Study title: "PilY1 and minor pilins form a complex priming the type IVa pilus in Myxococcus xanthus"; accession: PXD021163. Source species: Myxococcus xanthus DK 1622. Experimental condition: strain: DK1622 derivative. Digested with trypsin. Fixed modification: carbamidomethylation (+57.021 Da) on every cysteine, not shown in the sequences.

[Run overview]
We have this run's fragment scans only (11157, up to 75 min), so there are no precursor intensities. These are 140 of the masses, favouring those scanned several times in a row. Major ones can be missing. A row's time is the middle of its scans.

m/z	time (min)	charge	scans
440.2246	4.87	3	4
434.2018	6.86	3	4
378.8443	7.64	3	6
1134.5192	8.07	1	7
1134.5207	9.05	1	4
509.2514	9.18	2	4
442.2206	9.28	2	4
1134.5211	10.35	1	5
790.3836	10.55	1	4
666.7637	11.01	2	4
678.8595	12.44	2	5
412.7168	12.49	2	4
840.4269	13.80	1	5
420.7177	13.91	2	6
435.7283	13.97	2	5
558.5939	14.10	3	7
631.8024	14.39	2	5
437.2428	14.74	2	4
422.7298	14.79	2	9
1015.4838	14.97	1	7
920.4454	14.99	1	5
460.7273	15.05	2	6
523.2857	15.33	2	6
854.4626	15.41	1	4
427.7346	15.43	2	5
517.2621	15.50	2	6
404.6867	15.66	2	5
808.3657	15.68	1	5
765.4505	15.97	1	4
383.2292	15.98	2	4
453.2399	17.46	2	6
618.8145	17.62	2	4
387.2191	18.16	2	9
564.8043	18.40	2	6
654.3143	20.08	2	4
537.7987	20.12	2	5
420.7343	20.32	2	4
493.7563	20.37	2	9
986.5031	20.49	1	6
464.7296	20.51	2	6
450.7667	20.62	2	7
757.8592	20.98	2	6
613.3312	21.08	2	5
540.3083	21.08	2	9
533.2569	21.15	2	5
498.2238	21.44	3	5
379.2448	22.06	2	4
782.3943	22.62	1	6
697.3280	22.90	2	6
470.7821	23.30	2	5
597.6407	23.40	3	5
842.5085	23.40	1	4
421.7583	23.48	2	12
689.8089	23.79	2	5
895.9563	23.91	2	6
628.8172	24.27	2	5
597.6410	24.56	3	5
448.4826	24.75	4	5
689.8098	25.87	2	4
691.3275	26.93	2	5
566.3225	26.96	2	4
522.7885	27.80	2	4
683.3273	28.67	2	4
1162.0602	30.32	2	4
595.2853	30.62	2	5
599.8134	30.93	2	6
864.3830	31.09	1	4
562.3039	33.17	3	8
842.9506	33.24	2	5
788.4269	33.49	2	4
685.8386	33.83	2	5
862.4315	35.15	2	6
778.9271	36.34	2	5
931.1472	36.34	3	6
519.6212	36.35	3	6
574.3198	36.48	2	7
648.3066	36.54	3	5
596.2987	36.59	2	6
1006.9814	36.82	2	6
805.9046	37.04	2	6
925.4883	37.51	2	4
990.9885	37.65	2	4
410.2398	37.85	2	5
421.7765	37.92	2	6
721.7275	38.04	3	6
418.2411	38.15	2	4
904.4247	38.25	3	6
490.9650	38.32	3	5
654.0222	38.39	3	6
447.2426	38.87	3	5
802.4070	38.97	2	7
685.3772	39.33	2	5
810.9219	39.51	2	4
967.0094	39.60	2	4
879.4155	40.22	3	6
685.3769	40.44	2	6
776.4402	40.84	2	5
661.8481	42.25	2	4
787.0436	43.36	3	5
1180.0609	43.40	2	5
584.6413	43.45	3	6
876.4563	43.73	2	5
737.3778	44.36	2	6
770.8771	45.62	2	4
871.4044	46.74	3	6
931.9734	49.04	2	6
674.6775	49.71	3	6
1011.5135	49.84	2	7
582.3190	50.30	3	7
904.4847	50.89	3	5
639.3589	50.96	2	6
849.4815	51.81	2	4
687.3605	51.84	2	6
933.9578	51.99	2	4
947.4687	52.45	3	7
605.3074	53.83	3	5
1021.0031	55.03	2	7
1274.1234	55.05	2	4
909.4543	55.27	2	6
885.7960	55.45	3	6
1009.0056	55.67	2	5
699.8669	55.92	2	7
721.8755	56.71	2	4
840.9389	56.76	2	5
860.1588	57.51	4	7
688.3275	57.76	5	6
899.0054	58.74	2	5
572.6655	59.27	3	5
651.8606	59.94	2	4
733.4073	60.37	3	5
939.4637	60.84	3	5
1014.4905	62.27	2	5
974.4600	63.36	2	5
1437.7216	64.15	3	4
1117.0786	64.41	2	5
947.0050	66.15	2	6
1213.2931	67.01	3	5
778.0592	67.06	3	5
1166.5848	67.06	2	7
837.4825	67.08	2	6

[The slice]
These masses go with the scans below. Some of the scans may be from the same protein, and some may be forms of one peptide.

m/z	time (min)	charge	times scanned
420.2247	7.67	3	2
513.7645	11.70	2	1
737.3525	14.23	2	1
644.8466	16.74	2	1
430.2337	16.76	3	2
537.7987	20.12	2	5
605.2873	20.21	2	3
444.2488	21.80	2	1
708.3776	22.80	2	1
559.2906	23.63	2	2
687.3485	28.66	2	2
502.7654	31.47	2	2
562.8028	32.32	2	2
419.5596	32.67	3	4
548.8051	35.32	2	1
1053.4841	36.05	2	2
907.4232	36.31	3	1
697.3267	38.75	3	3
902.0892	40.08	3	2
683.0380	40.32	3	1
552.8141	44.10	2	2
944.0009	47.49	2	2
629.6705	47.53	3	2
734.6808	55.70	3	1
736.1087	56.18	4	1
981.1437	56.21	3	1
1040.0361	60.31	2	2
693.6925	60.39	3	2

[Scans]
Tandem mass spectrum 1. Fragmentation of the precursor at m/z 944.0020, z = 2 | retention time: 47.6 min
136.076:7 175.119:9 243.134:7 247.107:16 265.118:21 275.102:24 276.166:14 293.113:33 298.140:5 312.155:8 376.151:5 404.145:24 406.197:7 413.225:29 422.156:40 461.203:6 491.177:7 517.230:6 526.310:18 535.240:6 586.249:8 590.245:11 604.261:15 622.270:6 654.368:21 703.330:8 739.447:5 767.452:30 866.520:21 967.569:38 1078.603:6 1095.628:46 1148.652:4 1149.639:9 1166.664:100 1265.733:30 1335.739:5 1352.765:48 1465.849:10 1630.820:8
Peptide: EYELSVAQTVLQIHTR - secure, 99%
Source protein: Cyclic nucleotide-binding domain protein (MXAN_6248, Q1CYZ6)
Peak assignments: 175.12 = y1, 276.17 = y2, 413.23 = y3, 526.31 = y4, 654.37 = y5, 767.45 = y6, 866.52 = y7, 967.57 = y8, 1095.63 = y9, 1166.66 = y10, 1265.73 = y11, 1352.77 = y12, 1465.85 = y13, 293.11 = b2, 422.16 = b3, 535.24 = b4, 622.27 = b5, 1078.60 = y9-NH3, 1148.65 = y10-H2O, 1149.64 = y10-NH3, 1335.74 = y12-NH3, 275.10 = b2-H2O, 404.15 = b3-H2O, 517.23 = b4-H2O, 604.26 = b5-H2O, 703.33 = b6-H2O, 265.12 = a2, 243.13 = int(EL), 406.20 = int(YEL), 136.08 = imm(Y)

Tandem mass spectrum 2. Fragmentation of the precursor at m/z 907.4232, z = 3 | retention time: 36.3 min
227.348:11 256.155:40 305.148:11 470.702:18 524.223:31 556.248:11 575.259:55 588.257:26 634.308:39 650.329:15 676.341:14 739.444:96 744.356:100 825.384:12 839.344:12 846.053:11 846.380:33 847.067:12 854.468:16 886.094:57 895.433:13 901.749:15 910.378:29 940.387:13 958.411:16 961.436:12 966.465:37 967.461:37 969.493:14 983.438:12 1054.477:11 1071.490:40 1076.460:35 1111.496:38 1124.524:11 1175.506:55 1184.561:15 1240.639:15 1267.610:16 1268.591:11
Peptide: AINSSHCSTIITFIGAHACQQM[Oxidation]EK - probable, 90%
Source protein: Pectinacetylesterase (MXAN_5485, Q1D145)
Peak assignments: 839.34 = y6, 910.38 = y7, 524.22 = y8^2+, 1175.51 = y10, 588.26 = y10^2+, 825.38 = y14^2+, 1124.52 = y19^2+, 1268.59 = y22^2+, 846.05 = y22^3+, 958.41 = b9, 1071.49 = b10, 1184.56 = b11, 846.38 = y7-CH4SO, 983.44 = y8-CH4SO, 1111.50 = y10-CH4SO, 967.46 = y17-NH3^2+, 940.39 = b9-H2O, 470.70 = b9-H2O^2+, 1054.48 = b10-NH3, 1267.61 = b12-H2O, 634.31 = b12-H2O^2+, 886.09 = parent-CH4SO^3+, 901.75 = parent-NH3^3+

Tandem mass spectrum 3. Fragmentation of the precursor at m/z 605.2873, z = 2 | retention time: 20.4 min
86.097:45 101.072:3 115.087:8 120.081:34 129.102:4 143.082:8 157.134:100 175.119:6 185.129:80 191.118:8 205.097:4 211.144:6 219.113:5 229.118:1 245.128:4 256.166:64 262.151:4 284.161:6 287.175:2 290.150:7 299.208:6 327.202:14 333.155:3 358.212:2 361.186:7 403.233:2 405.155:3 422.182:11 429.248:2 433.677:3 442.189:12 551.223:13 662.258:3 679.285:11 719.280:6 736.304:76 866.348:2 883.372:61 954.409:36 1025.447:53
Peptide: AIAAFGQECSR - secure, 99%
Source protein: Cyclic nucleotide-binding domain protein (MXAN_6248, Q1CYZ6)
Peak assignments: 175.12 = y1, 262.15 = y2, 422.18 = y3, 551.22 = y4, 679.29 = y5, 736.30 = y6, 883.37 = y7, 442.19 = y7^2+, 954.41 = y8, 1025.45 = y9, 185.13 = b2, 256.17 = b3, 327.20 = b4, 245.13 = y2-NH3, 405.16 = y3-NH3, 662.26 = y5-NH3, 719.28 = y6-NH3, 866.35 = y7-NH3, 433.68 = y7-NH3^2+, 157.13 = a2, 299.21 = a4, 115.09 = int(AA-CO), 143.08 = int(AA), 191.12 = int(AF-CO), 205.10 = int(FG), 219.11 = int(AF), 290.15 = int(AAF), 333.16 = int(FGQ), 403.23 = int(IAAF), 86.10 = imm(L/I), 101.07 = imm(Q), 120.08 = imm(F)

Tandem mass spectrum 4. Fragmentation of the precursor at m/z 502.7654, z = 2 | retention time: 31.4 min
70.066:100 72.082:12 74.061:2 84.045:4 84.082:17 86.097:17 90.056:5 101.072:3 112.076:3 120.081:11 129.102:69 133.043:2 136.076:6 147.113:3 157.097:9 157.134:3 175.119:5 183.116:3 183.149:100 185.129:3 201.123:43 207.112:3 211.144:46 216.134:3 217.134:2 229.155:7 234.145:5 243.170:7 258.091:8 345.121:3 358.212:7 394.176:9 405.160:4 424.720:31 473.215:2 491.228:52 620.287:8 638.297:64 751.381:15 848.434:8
Peptide: GVPIFPCSK - secure, 99%
Source protein: Cyclic nucleotide-binding domain protein (MXAN_6248, Q1CYZ6)
Peak assignments: 147.11 = y1, 234.15 = y2, 394.18 = y3, 491.23 = y4, 638.30 = y5, 751.38 = y6, 848.43 = y7, 424.72 = y7^2+, 157.10 = b2, 216.13 = y2-H2O, 473.22 = y4-H2O, 620.29 = y5-H2O, 129.10 = a2, 183.15 = int(PI-CO), 211.14 = int(PI), 258.09 = int(PC), 345.12 = int(PCS), 358.21 = int(PIF), 405.16 = int(FPC), 70.07 = imm(P), 72.08 = imm(V), 84.08 = imm(K-NH3), 86.10 = imm(L/I), 120.08 = imm(F), 133.04 = imm(C(cam))

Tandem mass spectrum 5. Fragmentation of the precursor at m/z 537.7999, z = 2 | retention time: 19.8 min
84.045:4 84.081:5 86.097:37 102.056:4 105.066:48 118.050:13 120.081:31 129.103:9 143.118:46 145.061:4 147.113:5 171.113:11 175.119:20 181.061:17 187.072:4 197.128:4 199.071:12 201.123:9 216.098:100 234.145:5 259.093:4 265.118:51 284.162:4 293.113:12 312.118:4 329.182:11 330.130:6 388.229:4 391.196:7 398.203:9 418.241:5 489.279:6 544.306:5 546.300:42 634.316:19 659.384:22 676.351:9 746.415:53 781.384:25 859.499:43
Peptide: SQLSLGTAAAR - secure, 99%
Source protein: Cyclic nucleotide-binding domain protein (MXAN_6248, Q1CYZ6)
Peak assignments: 175.12 = y1, 388.23 = y4, 489.28 = y5, 546.30 = y6, 659.38 = y7, 746.42 = y8, 859.50 = y9, 216.10 = b2, 329.18 = b3, 199.07 = b2-NH3, 398.20 = b4-H2O, 143.12 = int(LG-CO), 171.11 = int(LG), 201.12 = int(LS), 84.05 = imm(Q-NH3), 86.10 = imm(L/I)

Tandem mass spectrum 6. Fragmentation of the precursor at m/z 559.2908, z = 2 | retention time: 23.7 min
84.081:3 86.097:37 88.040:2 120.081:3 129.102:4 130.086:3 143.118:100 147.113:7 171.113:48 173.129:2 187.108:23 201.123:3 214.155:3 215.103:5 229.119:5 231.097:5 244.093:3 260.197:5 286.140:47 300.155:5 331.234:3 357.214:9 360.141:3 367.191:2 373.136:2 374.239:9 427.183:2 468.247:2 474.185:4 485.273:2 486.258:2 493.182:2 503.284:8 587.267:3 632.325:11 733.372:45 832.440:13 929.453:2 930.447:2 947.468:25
Peptide: GLDVTEENLK - secure, 99%
Source protein: Peptidase, M16 (Pitrilysin) family (MXAN_1623, Q1DBU8)
Peak assignments: 147.11 = y1, 260.20 = y2, 374.24 = y3, 503.28 = y4, 632.33 = y5, 733.37 = y6, 367.19 = y6^2+, 832.44 = y7, 947.47 = y8, 171.11 = b2, 286.14 = b3, 486.26 = b5, 129.10 = y1-H2O, 130.09 = y1-NH3, 357.21 = y3-NH3, 485.27 = y4-H2O, 929.45 = y8-H2O, 930.45 = y8-NH3, 468.25 = b5-H2O, 143.12 = a2, 173.13 = int(VT-CO), 187.11 = int(DV-CO), 201.12 = int(VT), 215.10 = int(DV), 229.12 = int(LD), 231.10 = int(TE), 244.09 = int(EN), 360.14 = int(TEE), 373.14 = int(EEN), 474.19 = int(TEEN), 84.08 = imm(K-NH3), 86.10 = imm(L/I), 88.04 = imm(D)

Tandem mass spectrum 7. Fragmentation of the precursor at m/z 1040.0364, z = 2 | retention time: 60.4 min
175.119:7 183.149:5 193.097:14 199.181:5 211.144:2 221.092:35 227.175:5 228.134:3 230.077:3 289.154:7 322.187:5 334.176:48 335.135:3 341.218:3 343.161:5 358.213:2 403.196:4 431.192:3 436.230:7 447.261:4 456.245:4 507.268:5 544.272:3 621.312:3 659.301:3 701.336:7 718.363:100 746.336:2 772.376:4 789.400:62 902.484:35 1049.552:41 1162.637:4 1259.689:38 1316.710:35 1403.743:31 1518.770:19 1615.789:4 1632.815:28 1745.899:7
Peptide: GYLLNDSGPIFLAPNANFR - secure, 99%
Source protein: Pectinacetylesterase (MXAN_5485, Q1D145)
Peak assignments: 175.12 = y1, 322.19 = y2, 436.23 = y3, 507.27 = y4, 621.31 = y5, 718.36 = y6, 789.40 = y7, 902.48 = y8, 1049.55 = y9, 1162.64 = y10, 1259.69 = y11, 1316.71 = y12, 1403.74 = y13, 1518.77 = y14, 1632.82 = y15, 1745.90 = y16, 221.09 = b2, 334.18 = b3, 447.26 = b4, 701.34 = y6-NH3, 772.38 = y7-NH3, 1615.79 = y15-NH3, 544.27 = b5-NH3, 659.30 = b6-NH3, 746.34 = b7-NH3, 193.10 = a2, 183.15 = int(PI-CO), 199.18 = int(LL-CO), 211.14 = int(PI), 227.18 = int(LL), 228.13 = int(LN), 230.08 = int(ND), 341.22 = int(LLN), 343.16 = int(LND), 358.21 = int(PIF), 456.25 = int(LLND)

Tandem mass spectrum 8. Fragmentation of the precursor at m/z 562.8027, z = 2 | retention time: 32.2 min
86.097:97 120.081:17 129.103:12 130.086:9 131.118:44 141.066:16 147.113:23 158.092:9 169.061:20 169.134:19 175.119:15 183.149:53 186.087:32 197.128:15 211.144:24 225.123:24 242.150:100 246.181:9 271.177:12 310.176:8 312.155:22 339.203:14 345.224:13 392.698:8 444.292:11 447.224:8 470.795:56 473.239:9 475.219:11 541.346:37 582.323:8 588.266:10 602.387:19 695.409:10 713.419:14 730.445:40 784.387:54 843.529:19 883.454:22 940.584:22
Peptide: LQVPVDYYK - secure, 99%
Source protein: Peptidase, M16 (Pitrilysin) family (MXAN_1623, Q1DBU8)
Peak assignments: 147.11 = y1, 310.18 = y2, 473.24 = y3, 588.27 = y4, 784.39 = y6, 392.70 = y6^2+, 883.45 = y7, 242.15 = b2, 129.10 = y1-H2O, 130.09 = y1-NH3, 225.12 = b2-NH3, 312.16 = int(PVD), 475.22 = int(PVDY), 86.10 = imm(L/I)
Probably co-isolated: ANPLQTAALVK (2+, m/z 563.33): 186.09 = b2, 246.18 = y2, 602.39 = y6, 730.45 = y7, 843.53 = y8, 940.58 = y9

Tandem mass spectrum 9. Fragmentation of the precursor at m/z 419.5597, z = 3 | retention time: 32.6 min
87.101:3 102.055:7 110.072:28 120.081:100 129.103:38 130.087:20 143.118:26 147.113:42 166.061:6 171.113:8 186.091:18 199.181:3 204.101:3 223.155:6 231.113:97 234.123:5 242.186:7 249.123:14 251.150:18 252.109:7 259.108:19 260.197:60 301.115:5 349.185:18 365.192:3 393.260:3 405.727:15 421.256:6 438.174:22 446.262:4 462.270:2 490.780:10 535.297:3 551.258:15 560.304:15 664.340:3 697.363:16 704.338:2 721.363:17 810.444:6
Peptide: EFGLLHNADLK - secure, 99%
Source protein: Cyclic nucleotide-binding domain protein (MXAN_6248, Q1CYZ6)
Peak assignments: 147.11 = y1, 260.20 = y2, 446.26 = y4, 810.44 = y7, 405.73 = y7^2+, 462.27 = y8^2+, 490.78 = y9^2+, 560.30 = b5, 697.36 = b6, 349.19 = b6^2+, 129.10 = y1-H2O, 130.09 = y1-NH3, 242.19 = y2-H2O, 259.11 = b2-H2O, 102.06 = a1, 249.12 = a2, 143.12 = int(GL-CO), 171.11 = int(GL), 223.16 = int(LH-CO), 251.15 = int(LH), 252.11 = int(HN), 301.12 = int(NAD), 365.19 = int(LHN), 421.26 = int(GLLH), 438.17 = int(HNAD), 110.07 = imm(H), 120.08 = imm(F)

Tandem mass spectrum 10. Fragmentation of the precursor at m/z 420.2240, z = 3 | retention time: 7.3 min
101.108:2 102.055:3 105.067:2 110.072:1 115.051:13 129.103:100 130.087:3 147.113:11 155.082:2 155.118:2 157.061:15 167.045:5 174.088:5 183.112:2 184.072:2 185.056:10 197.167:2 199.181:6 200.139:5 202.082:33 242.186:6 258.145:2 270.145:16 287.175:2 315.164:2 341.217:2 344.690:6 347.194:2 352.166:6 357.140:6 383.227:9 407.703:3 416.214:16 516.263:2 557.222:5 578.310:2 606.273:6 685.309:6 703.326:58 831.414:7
Peptide: SNIIKPGSDAEK - probable, 90%
Source protein: Cyclic nucleotide-binding domain protein (MXAN_6248, Q1CYZ6)
Peak assignments: 147.11 = y1, 347.19 = y3, 606.27 = y6, 703.33 = y7, 352.17 = y7^2+, 831.41 = y8, 416.21 = y8^2+, 202.08 = b2, 315.16 = b3, 129.10 = y1-H2O, 130.09 = y1-NH3, 258.15 = y2-H2O, 685.31 = y7-H2O, 407.70 = y8-NH3^2+, 184.07 = b2-H2O, 185.06 = b2-NH3, 174.09 = a2, 287.18 = a3, 155.08 = int(PG), 242.19 = int(IK), 341.22 = int(NII), 357.14 = int(PGSD), 557.22 = int(PGSDAE), 101.11 = imm(K), 102.06 = imm(E)

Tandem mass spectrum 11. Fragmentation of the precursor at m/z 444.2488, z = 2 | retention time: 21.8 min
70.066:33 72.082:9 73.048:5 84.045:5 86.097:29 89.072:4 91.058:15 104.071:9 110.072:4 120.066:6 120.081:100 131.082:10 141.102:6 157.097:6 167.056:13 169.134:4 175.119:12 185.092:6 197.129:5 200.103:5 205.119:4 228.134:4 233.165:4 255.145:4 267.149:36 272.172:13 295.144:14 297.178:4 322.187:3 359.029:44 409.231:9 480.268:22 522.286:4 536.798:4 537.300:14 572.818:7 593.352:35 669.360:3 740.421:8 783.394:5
Peptide: FFLAHPR - secure, 99%
Source protein: Cyclic nucleotide-binding domain protein (MXAN_6248, Q1CYZ6)
Peak assignments: 175.12 = y1, 272.17 = y2, 409.23 = y3, 480.27 = y4, 593.35 = y5, 297.18 = y5^2+, 740.42 = y6, 295.14 = b2, 255.15 = y2-NH3, 267.15 = a2, 322.19 = int(LAH), 70.07 = imm(P), 86.10 = imm(L/I), 110.07 = imm(H), 120.08 = imm(F)

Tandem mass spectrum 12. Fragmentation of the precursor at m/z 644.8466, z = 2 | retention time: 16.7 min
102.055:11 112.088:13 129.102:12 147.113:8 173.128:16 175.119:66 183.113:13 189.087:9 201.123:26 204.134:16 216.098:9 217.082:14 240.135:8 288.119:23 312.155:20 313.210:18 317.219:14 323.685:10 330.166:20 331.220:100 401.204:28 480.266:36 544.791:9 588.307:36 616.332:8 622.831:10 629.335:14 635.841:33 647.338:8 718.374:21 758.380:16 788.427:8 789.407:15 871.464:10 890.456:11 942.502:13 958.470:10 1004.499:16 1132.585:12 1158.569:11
Peptide: ISEALETVDRR - secure, 99%
Source protein: Small ribosomal subunit protein uS4A (rpsD1, Q1D749)
Peak assignments: 175.12 = y1, 331.22 = y2, 323.69 = y5^2+, 480.27 = y8^2+, 544.79 = y9^2+, 588.31 = y10^2+, 201.12 = b2, 330.17 = b3, 401.20 = b4, 958.47 = b9, 313.21 = y2-H2O, 629.34 = y5-NH3, 758.38 = y6-NH3, 871.46 = y7-NH3, 942.50 = y8-NH3, 1158.57 = y10-NH3, 183.11 = b2-H2O, 312.16 = b3-H2O, 173.13 = a2, 635.84 = parent-H2O^2+, 189.09 = int(SE-CO), 217.08 = int(SE), 288.12 = int(SEA), 102.06 = imm(E), 112.09 = imm(R-NH3)

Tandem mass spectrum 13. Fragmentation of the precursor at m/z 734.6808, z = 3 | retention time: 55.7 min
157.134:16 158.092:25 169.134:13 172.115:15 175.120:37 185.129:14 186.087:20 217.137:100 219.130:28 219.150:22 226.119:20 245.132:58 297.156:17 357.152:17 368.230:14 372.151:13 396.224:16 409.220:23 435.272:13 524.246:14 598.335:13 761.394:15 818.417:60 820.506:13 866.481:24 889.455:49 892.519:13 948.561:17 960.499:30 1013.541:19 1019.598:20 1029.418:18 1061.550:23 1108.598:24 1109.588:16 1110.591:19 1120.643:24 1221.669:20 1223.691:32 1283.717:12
Peptide: MLMTGYSAGGTATAAGYYFLR - probable, 90%
Source protein: Pectinacetylesterase (MXAN_5485, Q1D145)
Peak assignments: 175.12 = y1, 435.27 = y3, 598.34 = y4, 761.39 = y5, 818.42 = y6, 889.46 = y7, 960.50 = y8, 1061.55 = y9, 245.13 = b2, 158.09 = y1-NH3, 217.14 = a2, 186.09 = int(AGG)

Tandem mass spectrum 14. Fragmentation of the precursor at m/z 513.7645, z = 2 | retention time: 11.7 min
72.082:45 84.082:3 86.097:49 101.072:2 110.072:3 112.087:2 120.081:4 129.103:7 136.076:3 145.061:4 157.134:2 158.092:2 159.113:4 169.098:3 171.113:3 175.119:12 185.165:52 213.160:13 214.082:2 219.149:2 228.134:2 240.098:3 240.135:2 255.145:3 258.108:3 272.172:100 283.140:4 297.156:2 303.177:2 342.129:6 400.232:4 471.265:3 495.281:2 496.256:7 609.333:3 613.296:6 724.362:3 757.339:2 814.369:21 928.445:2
Peptide: VLGGSPEDPR - secure, 99%
Source protein: ABC transporter, ATP-binding protein (MXAN_4102, Q1D4Z3)
Peak assignments: 175.12 = y1, 272.17 = y2, 613.30 = y5, 814.37 = y8, 213.16 = b2, 158.09 = y1-NH3, 255.15 = y2-NH3, 185.17 = a2, 145.06 = int(GS), 171.11 = int(LG), 228.13 = int(LGG), 342.13 = int(PED), 72.08 = imm(V), 86.10 = imm(L/I), 112.09 = imm(R-NH3)

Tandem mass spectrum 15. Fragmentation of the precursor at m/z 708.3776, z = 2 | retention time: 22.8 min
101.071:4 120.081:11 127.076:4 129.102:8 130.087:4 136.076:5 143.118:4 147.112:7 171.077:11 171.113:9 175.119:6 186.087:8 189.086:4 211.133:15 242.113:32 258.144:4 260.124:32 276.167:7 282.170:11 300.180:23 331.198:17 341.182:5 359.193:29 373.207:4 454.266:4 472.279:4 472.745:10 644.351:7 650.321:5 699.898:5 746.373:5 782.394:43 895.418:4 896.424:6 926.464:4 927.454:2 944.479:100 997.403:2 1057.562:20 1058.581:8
Peptide: STAVLPTSSVNSPR - secure, 99%
Source protein: Multidrug-efflux transporter (MXAN_7022, Q1CWT8)
Peak assignments: 175.12 = y1, 746.37 = y7, 944.48 = y9, 472.75 = y9^2+, 189.09 = b2, 260.12 = b3, 359.19 = b4, 472.28 = b5, 1057.56 = b11, 926.46 = y9-H2O, 927.45 = y9-NH3, 171.08 = b2-H2O, 242.11 = b3-H2O, 341.18 = b4-H2O, 454.27 = b5-H2O, 331.20 = a4, 143.12 = int(AV-CO), 171.11 = int(AV)

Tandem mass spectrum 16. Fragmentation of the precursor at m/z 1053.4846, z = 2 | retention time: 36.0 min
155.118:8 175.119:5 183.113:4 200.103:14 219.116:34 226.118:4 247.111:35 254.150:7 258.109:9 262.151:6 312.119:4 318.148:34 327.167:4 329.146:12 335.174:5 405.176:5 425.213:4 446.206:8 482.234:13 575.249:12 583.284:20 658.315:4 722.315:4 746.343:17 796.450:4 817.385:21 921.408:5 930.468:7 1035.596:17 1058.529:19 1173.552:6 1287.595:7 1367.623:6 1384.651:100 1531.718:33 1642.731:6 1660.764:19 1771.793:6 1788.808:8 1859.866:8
Peptide: M[Oxidation]VAQEFPNDQLAYTGYSR - secure, 99%
Source protein: Pectinacetylesterase (MXAN_5485, Q1D145)
Peak assignments: 175.12 = y1, 262.15 = y2, 425.21 = y3, 482.23 = y4, 583.28 = y5, 746.34 = y6, 817.39 = y7, 930.47 = y8, 1058.53 = y9, 1173.55 = y10, 1287.60 = y11, 1384.65 = y12, 1531.72 = y13, 1660.76 = y14, 1788.81 = y15, 1859.87 = y16, 247.11 = b2, 318.15 = b3, 446.21 = b4, 575.25 = b5, 722.32 = b6, 1367.62 = y12-NH3, 1642.73 = y14-H2O, 1771.79 = y15-NH3, 183.11 = b2-CH4SO, 254.15 = b3-CH4SO, 658.32 = b6-CH4SO, 219.12 = a2, 200.10 = int(AQ), 258.11 = int(QE), 329.15 = int(AQE), 405.18 = int(QEF)

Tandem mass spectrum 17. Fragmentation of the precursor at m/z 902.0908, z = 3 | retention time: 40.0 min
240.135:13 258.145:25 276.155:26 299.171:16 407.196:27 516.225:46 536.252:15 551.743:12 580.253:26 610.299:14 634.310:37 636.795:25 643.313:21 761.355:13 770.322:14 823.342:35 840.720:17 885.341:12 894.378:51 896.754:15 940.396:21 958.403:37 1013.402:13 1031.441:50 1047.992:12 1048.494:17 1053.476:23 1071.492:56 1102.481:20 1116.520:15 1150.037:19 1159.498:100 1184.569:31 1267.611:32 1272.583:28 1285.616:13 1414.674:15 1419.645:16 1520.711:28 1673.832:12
Relative to scan 2, the neutral mass is about 16.00 Da lighter. The peaks in common include that scan's b9, b10 and b11. Moved by the same mass, divided by the ion's charge: that scan's y6 to 823.34, y7 to 894.38, y8^2+ to 516.23, y10 to 1159.50, y10^2+ to 580.25.
Peptide: AINSSHCSTIITFIGAHACQQMEK - secure, 99%
Source protein: Pectinacetylesterase (MXAN_5485, Q1D145)
Peak assignments: 276.16 = y2, 407.20 = y3, 823.34 = y6, 894.38 = y7, 1031.44 = y8, 516.23 = y8^2+, 1102.48 = y9, 551.74 = y9^2+, 1159.50 = y10, 580.25 = y10^2+, 1272.58 = y11, 636.80 = y11^2+, 1419.65 = y12, 1520.71 = y13, 1047.99 = y18^2+, 1116.52 = y19^2+, 840.72 = y22^3+, 299.17 = b3, 610.30 = b6, 770.32 = b7, 958.40 = b9, 1071.49 = b10, 536.25 = b10^2+, 1184.57 = b11, 1285.62 = b12, 643.31 = b12^2+, 1673.83 = b16, 258.15 = y2-H2O, 940.40 = b9-H2O, 1053.48 = b10-H2O, 1267.61 = b12-H2O, 634.31 = b12-H2O^2+, 1414.67 = b13-H2O, 1048.49 = y18^2+ iso1

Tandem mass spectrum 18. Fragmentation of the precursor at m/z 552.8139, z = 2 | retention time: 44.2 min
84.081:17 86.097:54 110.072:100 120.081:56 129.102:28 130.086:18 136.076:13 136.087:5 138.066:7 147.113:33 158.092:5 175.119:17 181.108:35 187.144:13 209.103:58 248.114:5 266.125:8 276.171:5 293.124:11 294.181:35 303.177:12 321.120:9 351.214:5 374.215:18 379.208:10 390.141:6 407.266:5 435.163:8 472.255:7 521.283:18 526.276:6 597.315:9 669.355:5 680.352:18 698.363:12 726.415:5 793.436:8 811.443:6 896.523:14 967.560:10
Peptide: HAGIFATIFK - secure, 99%
Source protein: DUF4440 domain-containing protein (MXAN_4269, Q1D4H9)
Peak assignments: 147.11 = y1, 294.18 = y2, 407.27 = y3, 726.42 = y6, 896.52 = y8, 967.56 = y9, 209.10 = b2, 266.13 = b3, 379.21 = b4, 526.28 = b5, 597.32 = b6, 698.36 = b7, 811.44 = b8, 129.10 = y1-H2O, 130.09 = y1-NH3, 276.17 = y2-H2O, 248.11 = b3-H2O, 680.35 = b7-H2O, 793.44 = b8-H2O, 181.11 = a2, 351.21 = a4, 84.08 = imm(K-NH3), 86.10 = imm(L/I), 110.07 = imm(H), 120.08 = imm(F)

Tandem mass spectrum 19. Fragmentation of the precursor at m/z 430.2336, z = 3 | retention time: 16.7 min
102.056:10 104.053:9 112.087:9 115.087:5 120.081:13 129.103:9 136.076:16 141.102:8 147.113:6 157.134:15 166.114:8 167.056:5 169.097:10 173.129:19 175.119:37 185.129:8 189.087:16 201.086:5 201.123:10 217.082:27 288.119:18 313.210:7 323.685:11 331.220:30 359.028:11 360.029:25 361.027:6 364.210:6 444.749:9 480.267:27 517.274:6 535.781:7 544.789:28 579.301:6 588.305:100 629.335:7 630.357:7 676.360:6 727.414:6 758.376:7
Same neutral mass as scan 12, in a different charge state and at about the same time. Shared peaks include scan 12's b2, y1, y2, y5^2+, y8^2+, y9^2+ and y10^2+.
Peptide: ISEALETVDRR - secure, 99%
Source protein: Small ribosomal subunit protein uS4A (rpsD1, Q1D749)
Peak assignments: 175.12 = y1, 331.22 = y2, 166.11 = y2^2+, 323.69 = y5^2+, 444.75 = y7^2+, 480.27 = y8^2+, 544.79 = y9^2+, 588.31 = y10^2+, 201.12 = b2, 313.21 = y2-H2O, 629.34 = y5-NH3, 758.38 = y6-NH3, 535.78 = y9-H2O^2+, 579.30 = y10-H2O^2+, 173.13 = a2, 157.13 = int(AL-CO), 185.13 = int(AL), 189.09 = int(SE-CO), 201.09 = int(EA), 217.08 = int(SE), 288.12 = int(SEA), 102.06 = imm(E), 112.09 = imm(R-NH3)

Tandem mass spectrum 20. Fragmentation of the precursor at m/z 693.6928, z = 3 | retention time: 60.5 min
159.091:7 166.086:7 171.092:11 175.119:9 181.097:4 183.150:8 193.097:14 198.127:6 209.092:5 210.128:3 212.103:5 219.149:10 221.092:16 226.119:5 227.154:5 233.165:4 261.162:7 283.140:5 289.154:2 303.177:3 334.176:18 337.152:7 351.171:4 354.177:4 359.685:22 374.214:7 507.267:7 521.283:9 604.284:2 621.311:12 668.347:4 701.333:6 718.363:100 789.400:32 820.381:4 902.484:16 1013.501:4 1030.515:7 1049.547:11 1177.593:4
Same neutral mass as scan 7, at another charge and at about the same time. The peaks in common include that scan's b3, y1, y4, y5, y6, y7, y8 and y9.
Peptide: GYLLNDSGPIFLAPNANFR - secure, 99%
Source protein: Pectinacetylesterase (MXAN_5485, Q1D145)
Peak assignments: 175.12 = y1, 507.27 = y4, 621.31 = y5, 718.36 = y6, 359.69 = y6^2+, 789.40 = y7, 902.48 = y8, 1049.55 = y9, 221.09 = b2, 334.18 = b3, 820.38 = b8, 1030.52 = b10, 1177.59 = b11, 604.28 = y5-NH3, 701.33 = y6-NH3, 351.17 = y6-NH3^2+, 1013.50 = b10-NH3, 193.10 = a2, 212.10 = int(PN), 233.17 = int(IF-CO), 261.16 = int(IF), 283.14 = int(APN), 354.18 = int(APNA)

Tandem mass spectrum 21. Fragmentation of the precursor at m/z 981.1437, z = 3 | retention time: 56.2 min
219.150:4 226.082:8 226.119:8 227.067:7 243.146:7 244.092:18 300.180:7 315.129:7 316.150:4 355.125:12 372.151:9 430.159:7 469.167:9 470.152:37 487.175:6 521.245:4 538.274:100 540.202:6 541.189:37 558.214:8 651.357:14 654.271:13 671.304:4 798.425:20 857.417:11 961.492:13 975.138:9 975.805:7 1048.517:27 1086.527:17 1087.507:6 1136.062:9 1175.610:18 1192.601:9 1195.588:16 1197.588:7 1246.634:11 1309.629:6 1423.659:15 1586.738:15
Peptide: QDQDALVTELNKYNNFSYFIPHER - secure, 99%
Source protein: Pectinacetylesterase (MXAN_5485, Q1D145)
Peak assignments: 538.27 = y4, 651.36 = y5, 798.43 = y6, 961.49 = y7, 1048.52 = y8, 1195.59 = y9, 1309.63 = y10, 1586.74 = y12, 1086.53 = y17^2+, 1136.06 = y18^2+, 1192.60 = y19^2+, 244.09 = b2, 372.15 = b3, 487.18 = b4, 558.21 = b5, 671.30 = b6, 521.25 = y4-NH3, 226.08 = b2-H2O, 227.07 = b2-NH3, 355.13 = b3-NH3, 469.17 = b4-H2O, 470.15 = b4-NH3, 540.20 = b5-H2O, 541.19 = b5-NH3, 654.27 = b6-NH3, 975.14 = parent-H2O^3+, 243.15 = int(NK), 315.13 = int(QDA), 430.16 = int(DQDA)

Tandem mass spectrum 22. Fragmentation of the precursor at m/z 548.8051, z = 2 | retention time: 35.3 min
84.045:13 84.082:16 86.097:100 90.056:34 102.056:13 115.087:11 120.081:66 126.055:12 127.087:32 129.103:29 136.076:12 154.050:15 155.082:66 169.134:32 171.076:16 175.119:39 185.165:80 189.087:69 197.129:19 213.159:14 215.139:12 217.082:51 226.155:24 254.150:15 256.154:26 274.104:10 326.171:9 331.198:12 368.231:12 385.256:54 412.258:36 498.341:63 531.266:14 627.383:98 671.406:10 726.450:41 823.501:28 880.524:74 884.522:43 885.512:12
Peptide: SEGPVELPLR - secure, 99%
Source protein: Glycosyl transferase, group 1 (MXAN_7441, Q1CVM7)
Peak assignments: 175.12 = y1, 385.26 = y3, 498.34 = y4, 627.38 = y5, 726.45 = y6, 823.50 = y7, 412.26 = y7^2+, 880.52 = y8, 217.08 = b2, 274.10 = b3, 368.23 = y3-NH3, 189.09 = a2, 127.09 = int(GP-CO), 155.08 = int(GP), 169.13 = int(PV-CO), 197.13 = int(PV), 254.15 = int(GPV), 326.17 = int(PVE), 84.05 = imm(E-H2O), 86.10 = imm(L/I), 102.06 = imm(E)

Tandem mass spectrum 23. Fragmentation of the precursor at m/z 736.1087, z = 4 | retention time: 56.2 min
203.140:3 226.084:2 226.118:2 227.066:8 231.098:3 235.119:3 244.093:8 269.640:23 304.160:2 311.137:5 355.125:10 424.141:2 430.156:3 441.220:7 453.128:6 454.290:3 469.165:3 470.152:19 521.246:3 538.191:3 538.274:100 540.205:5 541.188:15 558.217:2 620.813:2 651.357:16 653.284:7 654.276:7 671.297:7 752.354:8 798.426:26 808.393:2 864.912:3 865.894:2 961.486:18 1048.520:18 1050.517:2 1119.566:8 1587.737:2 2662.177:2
The same neutral mass as scan 21, at another charge and at about the same time. Shared peaks include scan 21's b2, b5, b6, y4, y5, y6, y7 and y8.
Peptide: QDQDALVTELNKYNNFSYFIPHER - probable, 90%
Source protein: Pectinacetylesterase (MXAN_5485, Q1D145)
Peak assignments: 304.16 = y2, 441.22 = y3, 538.27 = y4, 269.64 = y4^2+, 651.36 = y5, 798.43 = y6, 961.49 = y7, 1048.52 = y8, 244.09 = b2, 558.22 = b5, 671.30 = b6, 521.25 = y4-NH3, 226.08 = b2-H2O, 227.07 = b2-NH3, 355.13 = b3-NH3, 469.17 = b4-H2O, 470.15 = b4-NH3, 540.21 = b5-H2O, 541.19 = b5-NH3, 653.28 = b6-H2O, 654.28 = b6-NH3, 752.35 = b7-H2O, 864.91 = b15-H2O^2+, 231.10 = int(TE), 235.12 = int(PH), 311.14 = int(YF), 430.16 = int(DQDA)

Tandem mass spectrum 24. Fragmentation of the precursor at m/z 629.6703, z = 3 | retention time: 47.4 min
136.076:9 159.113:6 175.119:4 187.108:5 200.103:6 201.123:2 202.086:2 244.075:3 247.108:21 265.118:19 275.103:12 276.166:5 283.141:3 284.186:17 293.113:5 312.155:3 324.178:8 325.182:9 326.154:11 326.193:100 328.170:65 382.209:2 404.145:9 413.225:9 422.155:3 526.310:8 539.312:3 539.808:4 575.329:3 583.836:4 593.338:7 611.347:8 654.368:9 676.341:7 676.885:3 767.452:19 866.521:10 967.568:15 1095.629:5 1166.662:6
The same neutral mass as scan 1, at another charge and at about the same time. The peaks in common include that scan's y3, y4, y5, y6, y7, y8, y9 and y10.
Peptide: EYELSVAQTVLQIHTR - secure, 99%
Source protein: Cyclic nucleotide-binding domain protein (MXAN_6248, Q1CYZ6)
Peak assignments: 175.12 = y1, 276.17 = y2, 413.23 = y3, 526.31 = y4, 654.37 = y5, 767.45 = y6, 866.52 = y7, 967.57 = y8, 1095.63 = y9, 1166.66 = y10, 583.84 = y10^2+, 676.89 = y12^2+, 293.11 = b2, 422.16 = b3, 539.31 = y9-H2O^2+, 539.81 = y9-NH3^2+, 275.10 = b2-H2O, 404.15 = b3-H2O, 265.12 = a2, 136.08 = imm(Y)

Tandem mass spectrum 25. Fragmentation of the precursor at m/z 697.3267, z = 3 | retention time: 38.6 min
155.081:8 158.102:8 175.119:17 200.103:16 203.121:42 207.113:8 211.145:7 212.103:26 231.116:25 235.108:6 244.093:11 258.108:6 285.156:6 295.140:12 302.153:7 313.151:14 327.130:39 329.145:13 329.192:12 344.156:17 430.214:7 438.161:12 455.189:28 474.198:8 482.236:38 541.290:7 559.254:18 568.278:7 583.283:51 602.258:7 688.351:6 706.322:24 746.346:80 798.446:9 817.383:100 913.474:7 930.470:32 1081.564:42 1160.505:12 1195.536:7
Relative to scan 16, this peptide measures about 16.00 Da lighter. Shared peaks include scan 16's y1, y4, y5, y6, y7 and y8. Moved by the same mass: scan 16's b2 to 231.12, b3 to 302.15, b4 to 430.21, b5 to 559.25, b6 to 706.32.
Peptide: MVAQEFPNDQLAYTGYSR - secure, 99%
Source protein: Pectinacetylesterase (MXAN_5485, Q1D145)
Peak assignments: 175.12 = y1, 482.24 = y4, 583.28 = y5, 746.35 = y6, 817.38 = y7, 930.47 = y8, 231.12 = b2, 302.15 = b3, 430.21 = b4, 559.25 = b5, 706.32 = b6, 1160.51 = b10, 203.12 = a2, 200.10 = int(AQ), 207.11 = int(AY-CO), 212.10 = int(PN), 235.11 = int(AY), 244.09 = int(DQ), 258.11 = int(QE), 327.13 = int(PND), 329.15 = int(AQE), 455.19 = int(PNDQ), 474.20 = int(FPND)

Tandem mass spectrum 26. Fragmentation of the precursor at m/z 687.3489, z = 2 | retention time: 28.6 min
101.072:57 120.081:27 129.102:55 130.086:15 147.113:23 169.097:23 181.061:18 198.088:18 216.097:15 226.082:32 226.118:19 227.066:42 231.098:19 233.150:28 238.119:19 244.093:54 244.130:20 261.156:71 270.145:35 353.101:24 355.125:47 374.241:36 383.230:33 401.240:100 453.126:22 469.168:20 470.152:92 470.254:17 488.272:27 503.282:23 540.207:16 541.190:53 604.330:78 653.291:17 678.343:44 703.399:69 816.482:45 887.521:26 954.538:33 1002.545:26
Peptide: QDQDALVTELNK - secure, 99%
Source protein: Pectinacetylesterase (MXAN_5485, Q1D145)
Peak assignments: 147.11 = y1, 261.16 = y2, 374.24 = y3, 503.28 = y4, 604.33 = y5, 703.40 = y6, 816.48 = y7, 887.52 = y8, 1002.55 = y9, 244.09 = b2, 129.10 = y1-H2O, 130.09 = y1-NH3, 244.13 = y2-NH3, 226.08 = b2-H2O, 227.07 = b2-NH3, 355.13 = b3-NH3, 469.17 = b4-H2O, 470.15 = b4-NH3, 540.21 = b5-H2O, 541.19 = b5-NH3, 653.29 = b6-H2O, 101.07 = a1, 216.10 = a2, 678.34 = parent-H2O^2+, 231.10 = int(TE)

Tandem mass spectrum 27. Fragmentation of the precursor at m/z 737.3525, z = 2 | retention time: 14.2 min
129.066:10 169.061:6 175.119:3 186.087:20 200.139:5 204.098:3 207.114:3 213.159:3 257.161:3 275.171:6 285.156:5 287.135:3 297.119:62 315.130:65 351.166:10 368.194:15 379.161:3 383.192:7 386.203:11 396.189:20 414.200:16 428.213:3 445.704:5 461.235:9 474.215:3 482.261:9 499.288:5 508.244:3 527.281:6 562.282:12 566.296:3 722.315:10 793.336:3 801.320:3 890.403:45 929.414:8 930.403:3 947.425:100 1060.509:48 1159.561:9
Peptide: EGQVLGPACTGEQK - secure, 99%
Source protein: Uncharacterized protein (MXAN_0103, Q1DG37)
Peak assignments: 275.17 = y2, 461.24 = y4, 562.28 = y5, 722.32 = y6, 890.40 = y8, 445.70 = y8^2+, 947.43 = y9, 474.22 = y9^2+, 1060.51 = y10, 315.13 = b3, 414.20 = b4, 527.28 = b5, 257.16 = y2-H2O, 386.20 = y3-H2O, 929.41 = y9-H2O, 930.40 = y9-NH3, 169.06 = b2-H2O, 297.12 = b3-H2O, 396.19 = b4-H2O, 566.30 = b6-H2O, 287.14 = a3, 499.29 = a5, 186.09 = int(GQ), 213.16 = int(VL), 285.16 = int(GQV)

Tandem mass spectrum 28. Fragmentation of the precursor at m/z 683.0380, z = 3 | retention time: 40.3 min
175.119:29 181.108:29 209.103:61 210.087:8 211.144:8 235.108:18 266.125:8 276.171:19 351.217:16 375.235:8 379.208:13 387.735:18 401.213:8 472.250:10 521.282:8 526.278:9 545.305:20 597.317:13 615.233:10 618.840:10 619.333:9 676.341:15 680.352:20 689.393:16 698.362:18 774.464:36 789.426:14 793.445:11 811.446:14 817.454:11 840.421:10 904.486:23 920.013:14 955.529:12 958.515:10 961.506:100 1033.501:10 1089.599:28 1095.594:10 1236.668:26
Relative to scan 18, this peptide measures about 942.48 Da heavier. Shared peaks include scan 18's b2, b3, b4, b5, b6, b7 and b8. Shifted by that mass: that scan's y1 to 1089.60 (y10 here), y2 to 1236.67 (y11 here).
Peptide: HAGIFATIFKGSQSQVTVR - secure, 99%
Source protein: DUF4440 domain-containing protein (MXAN_4269, Q1D4H9)
Peak assignments: 175.12 = y1, 375.24 = y3, 689.39 = y6, 817.45 = y7, 904.49 = y8, 961.51 = y9, 1089.60 = y10, 545.31 = y10^2+, 1236.67 = y11, 618.84 = y11^2+, 920.01 = y17^2+, 955.53 = y18^2+, 209.10 = b2, 266.13 = b3, 379.21 = b4, 526.28 = b5, 597.32 = b6, 698.36 = b7, 811.45 = b8, 958.52 = b9, 472.25 = y9-H2O^2+, 680.35 = b7-H2O, 181.11 = a2, 276.17 = int(FK), 401.21 = int(KGSQ)

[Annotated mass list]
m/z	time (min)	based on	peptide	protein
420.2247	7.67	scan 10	SNIIKPGSDAEK	Cyclic nucleotide-binding domain protein (Q1CYZ6)
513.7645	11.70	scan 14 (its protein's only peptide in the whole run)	VLGGSPEDPR	ABC transporter, ATP-binding protein (Q1D4Z3) (rests on one peptide)
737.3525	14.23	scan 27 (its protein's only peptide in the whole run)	EGQVLGPACTGEQK	Uncharacterized protein (Q1DG37) (rests on one peptide)
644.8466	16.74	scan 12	ISEALETVDRR	rpsD1
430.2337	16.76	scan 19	ISEALETVDRR	rpsD1
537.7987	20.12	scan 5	SQLSLGTAAAR	Cyclic nucleotide-binding domain protein (Q1CYZ6)
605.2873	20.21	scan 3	AIAAFGQECSR	Cyclic nucleotide-binding domain protein (Q1CYZ6)
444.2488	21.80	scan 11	FFLAHPR	Cyclic nucleotide-binding domain protein (Q1CYZ6)
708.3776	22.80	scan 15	STAVLPTSSVNSPR	Multidrug-efflux transporter (Q1CWT8)
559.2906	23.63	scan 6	GLDVTEENLK	Peptidase, M16 (Pitrilysin) family (Q1DBU8)
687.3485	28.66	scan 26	QDQDALVTELNK	Pectinacetylesterase (Q1D145)
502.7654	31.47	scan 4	GVPIFPCSK	Cyclic nucleotide-binding domain protein (Q1CYZ6)
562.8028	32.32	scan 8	LQVPVDYYK	Peptidase, M16 (Pitrilysin) family (Q1DBU8)
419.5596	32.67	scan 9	EFGLLHNADLK	Cyclic nucleotide-binding domain protein (Q1CYZ6)
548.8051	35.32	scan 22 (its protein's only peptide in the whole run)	SEGPVELPLR	Glycosyl transferase, group 1 (Q1CVM7) (rests on one peptide)
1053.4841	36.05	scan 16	M[Oxidation]VAQEFPNDQLAYTGYSR	Pectinacetylesterase (Q1D145)
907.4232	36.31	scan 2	AINSSHCSTIITFIGAHACQQM[Oxidation]EK	Pectinacetylesterase (Q1D145)
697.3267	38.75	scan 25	MVAQEFPNDQLAYTGYSR	Pectinacetylesterase (Q1D145)
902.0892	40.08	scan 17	AINSSHCSTIITFIGAHACQQMEK	Pectinacetylesterase (Q1D145)
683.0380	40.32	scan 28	HAGIFATIFKGSQSQVTVR	DUF4440 domain-containing protein (Q1D4H9)
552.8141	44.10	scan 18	HAGIFATIFK	DUF4440 domain-containing protein (Q1D4H9)
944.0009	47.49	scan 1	EYELSVAQTVLQIHTR	Cyclic nucleotide-binding domain protein (Q1CYZ6)
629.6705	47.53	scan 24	EYELSVAQTVLQIHTR	Cyclic nucleotide-binding domain protein (Q1CYZ6)
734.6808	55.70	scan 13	MLMTGYSAGGTATAAGYYFLR	Pectinacetylesterase (Q1D145)
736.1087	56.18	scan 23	QDQDALVTELNKYNNFSYFIPHER	Pectinacetylesterase (Q1D145)
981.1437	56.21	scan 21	QDQDALVTELNKYNNFSYFIPHER	Pectinacetylesterase (Q1D145)
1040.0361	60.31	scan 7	GYLLNDSGPIFLAPNANFR	Pectinacetylesterase (Q1D145)
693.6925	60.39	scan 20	GYLLNDSGPIFLAPNANFR	Pectinacetylesterase (Q1D145)

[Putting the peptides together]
- Scans 1, 3, 4, 5, 9, 10, 11 and 24: 7 peptides of Cyclic nucleotide-binding domain protein (MXAN_6248, Q1CYZ6). These scans cover residues 2-24, 253-268, 304-314, 342-359 and 379-387 of its 469 residues.
- Scans 2, 7, 13, 16, 17, 20, 21, 23, 25 and 26: 6 peptides of Pectinacetylesterase (MXAN_5485, Q1D145). These scans cover residues 195-215, 223-241, 277-294 and 321-368 of its 436 residues.
- Scans 6 and 8: 2 peptides of Peptidase, M16 (Pitrilysin) family (MXAN_1623, Q1DBU8). These scans cover residues 45-53 and 155-164 of its 478 residues.
- Scans 18 and 28: 2 peptides of DUF4440 domain-containing protein (MXAN_4269, Q1D4H9). These scans cover residues 80-98 of its 171 residues.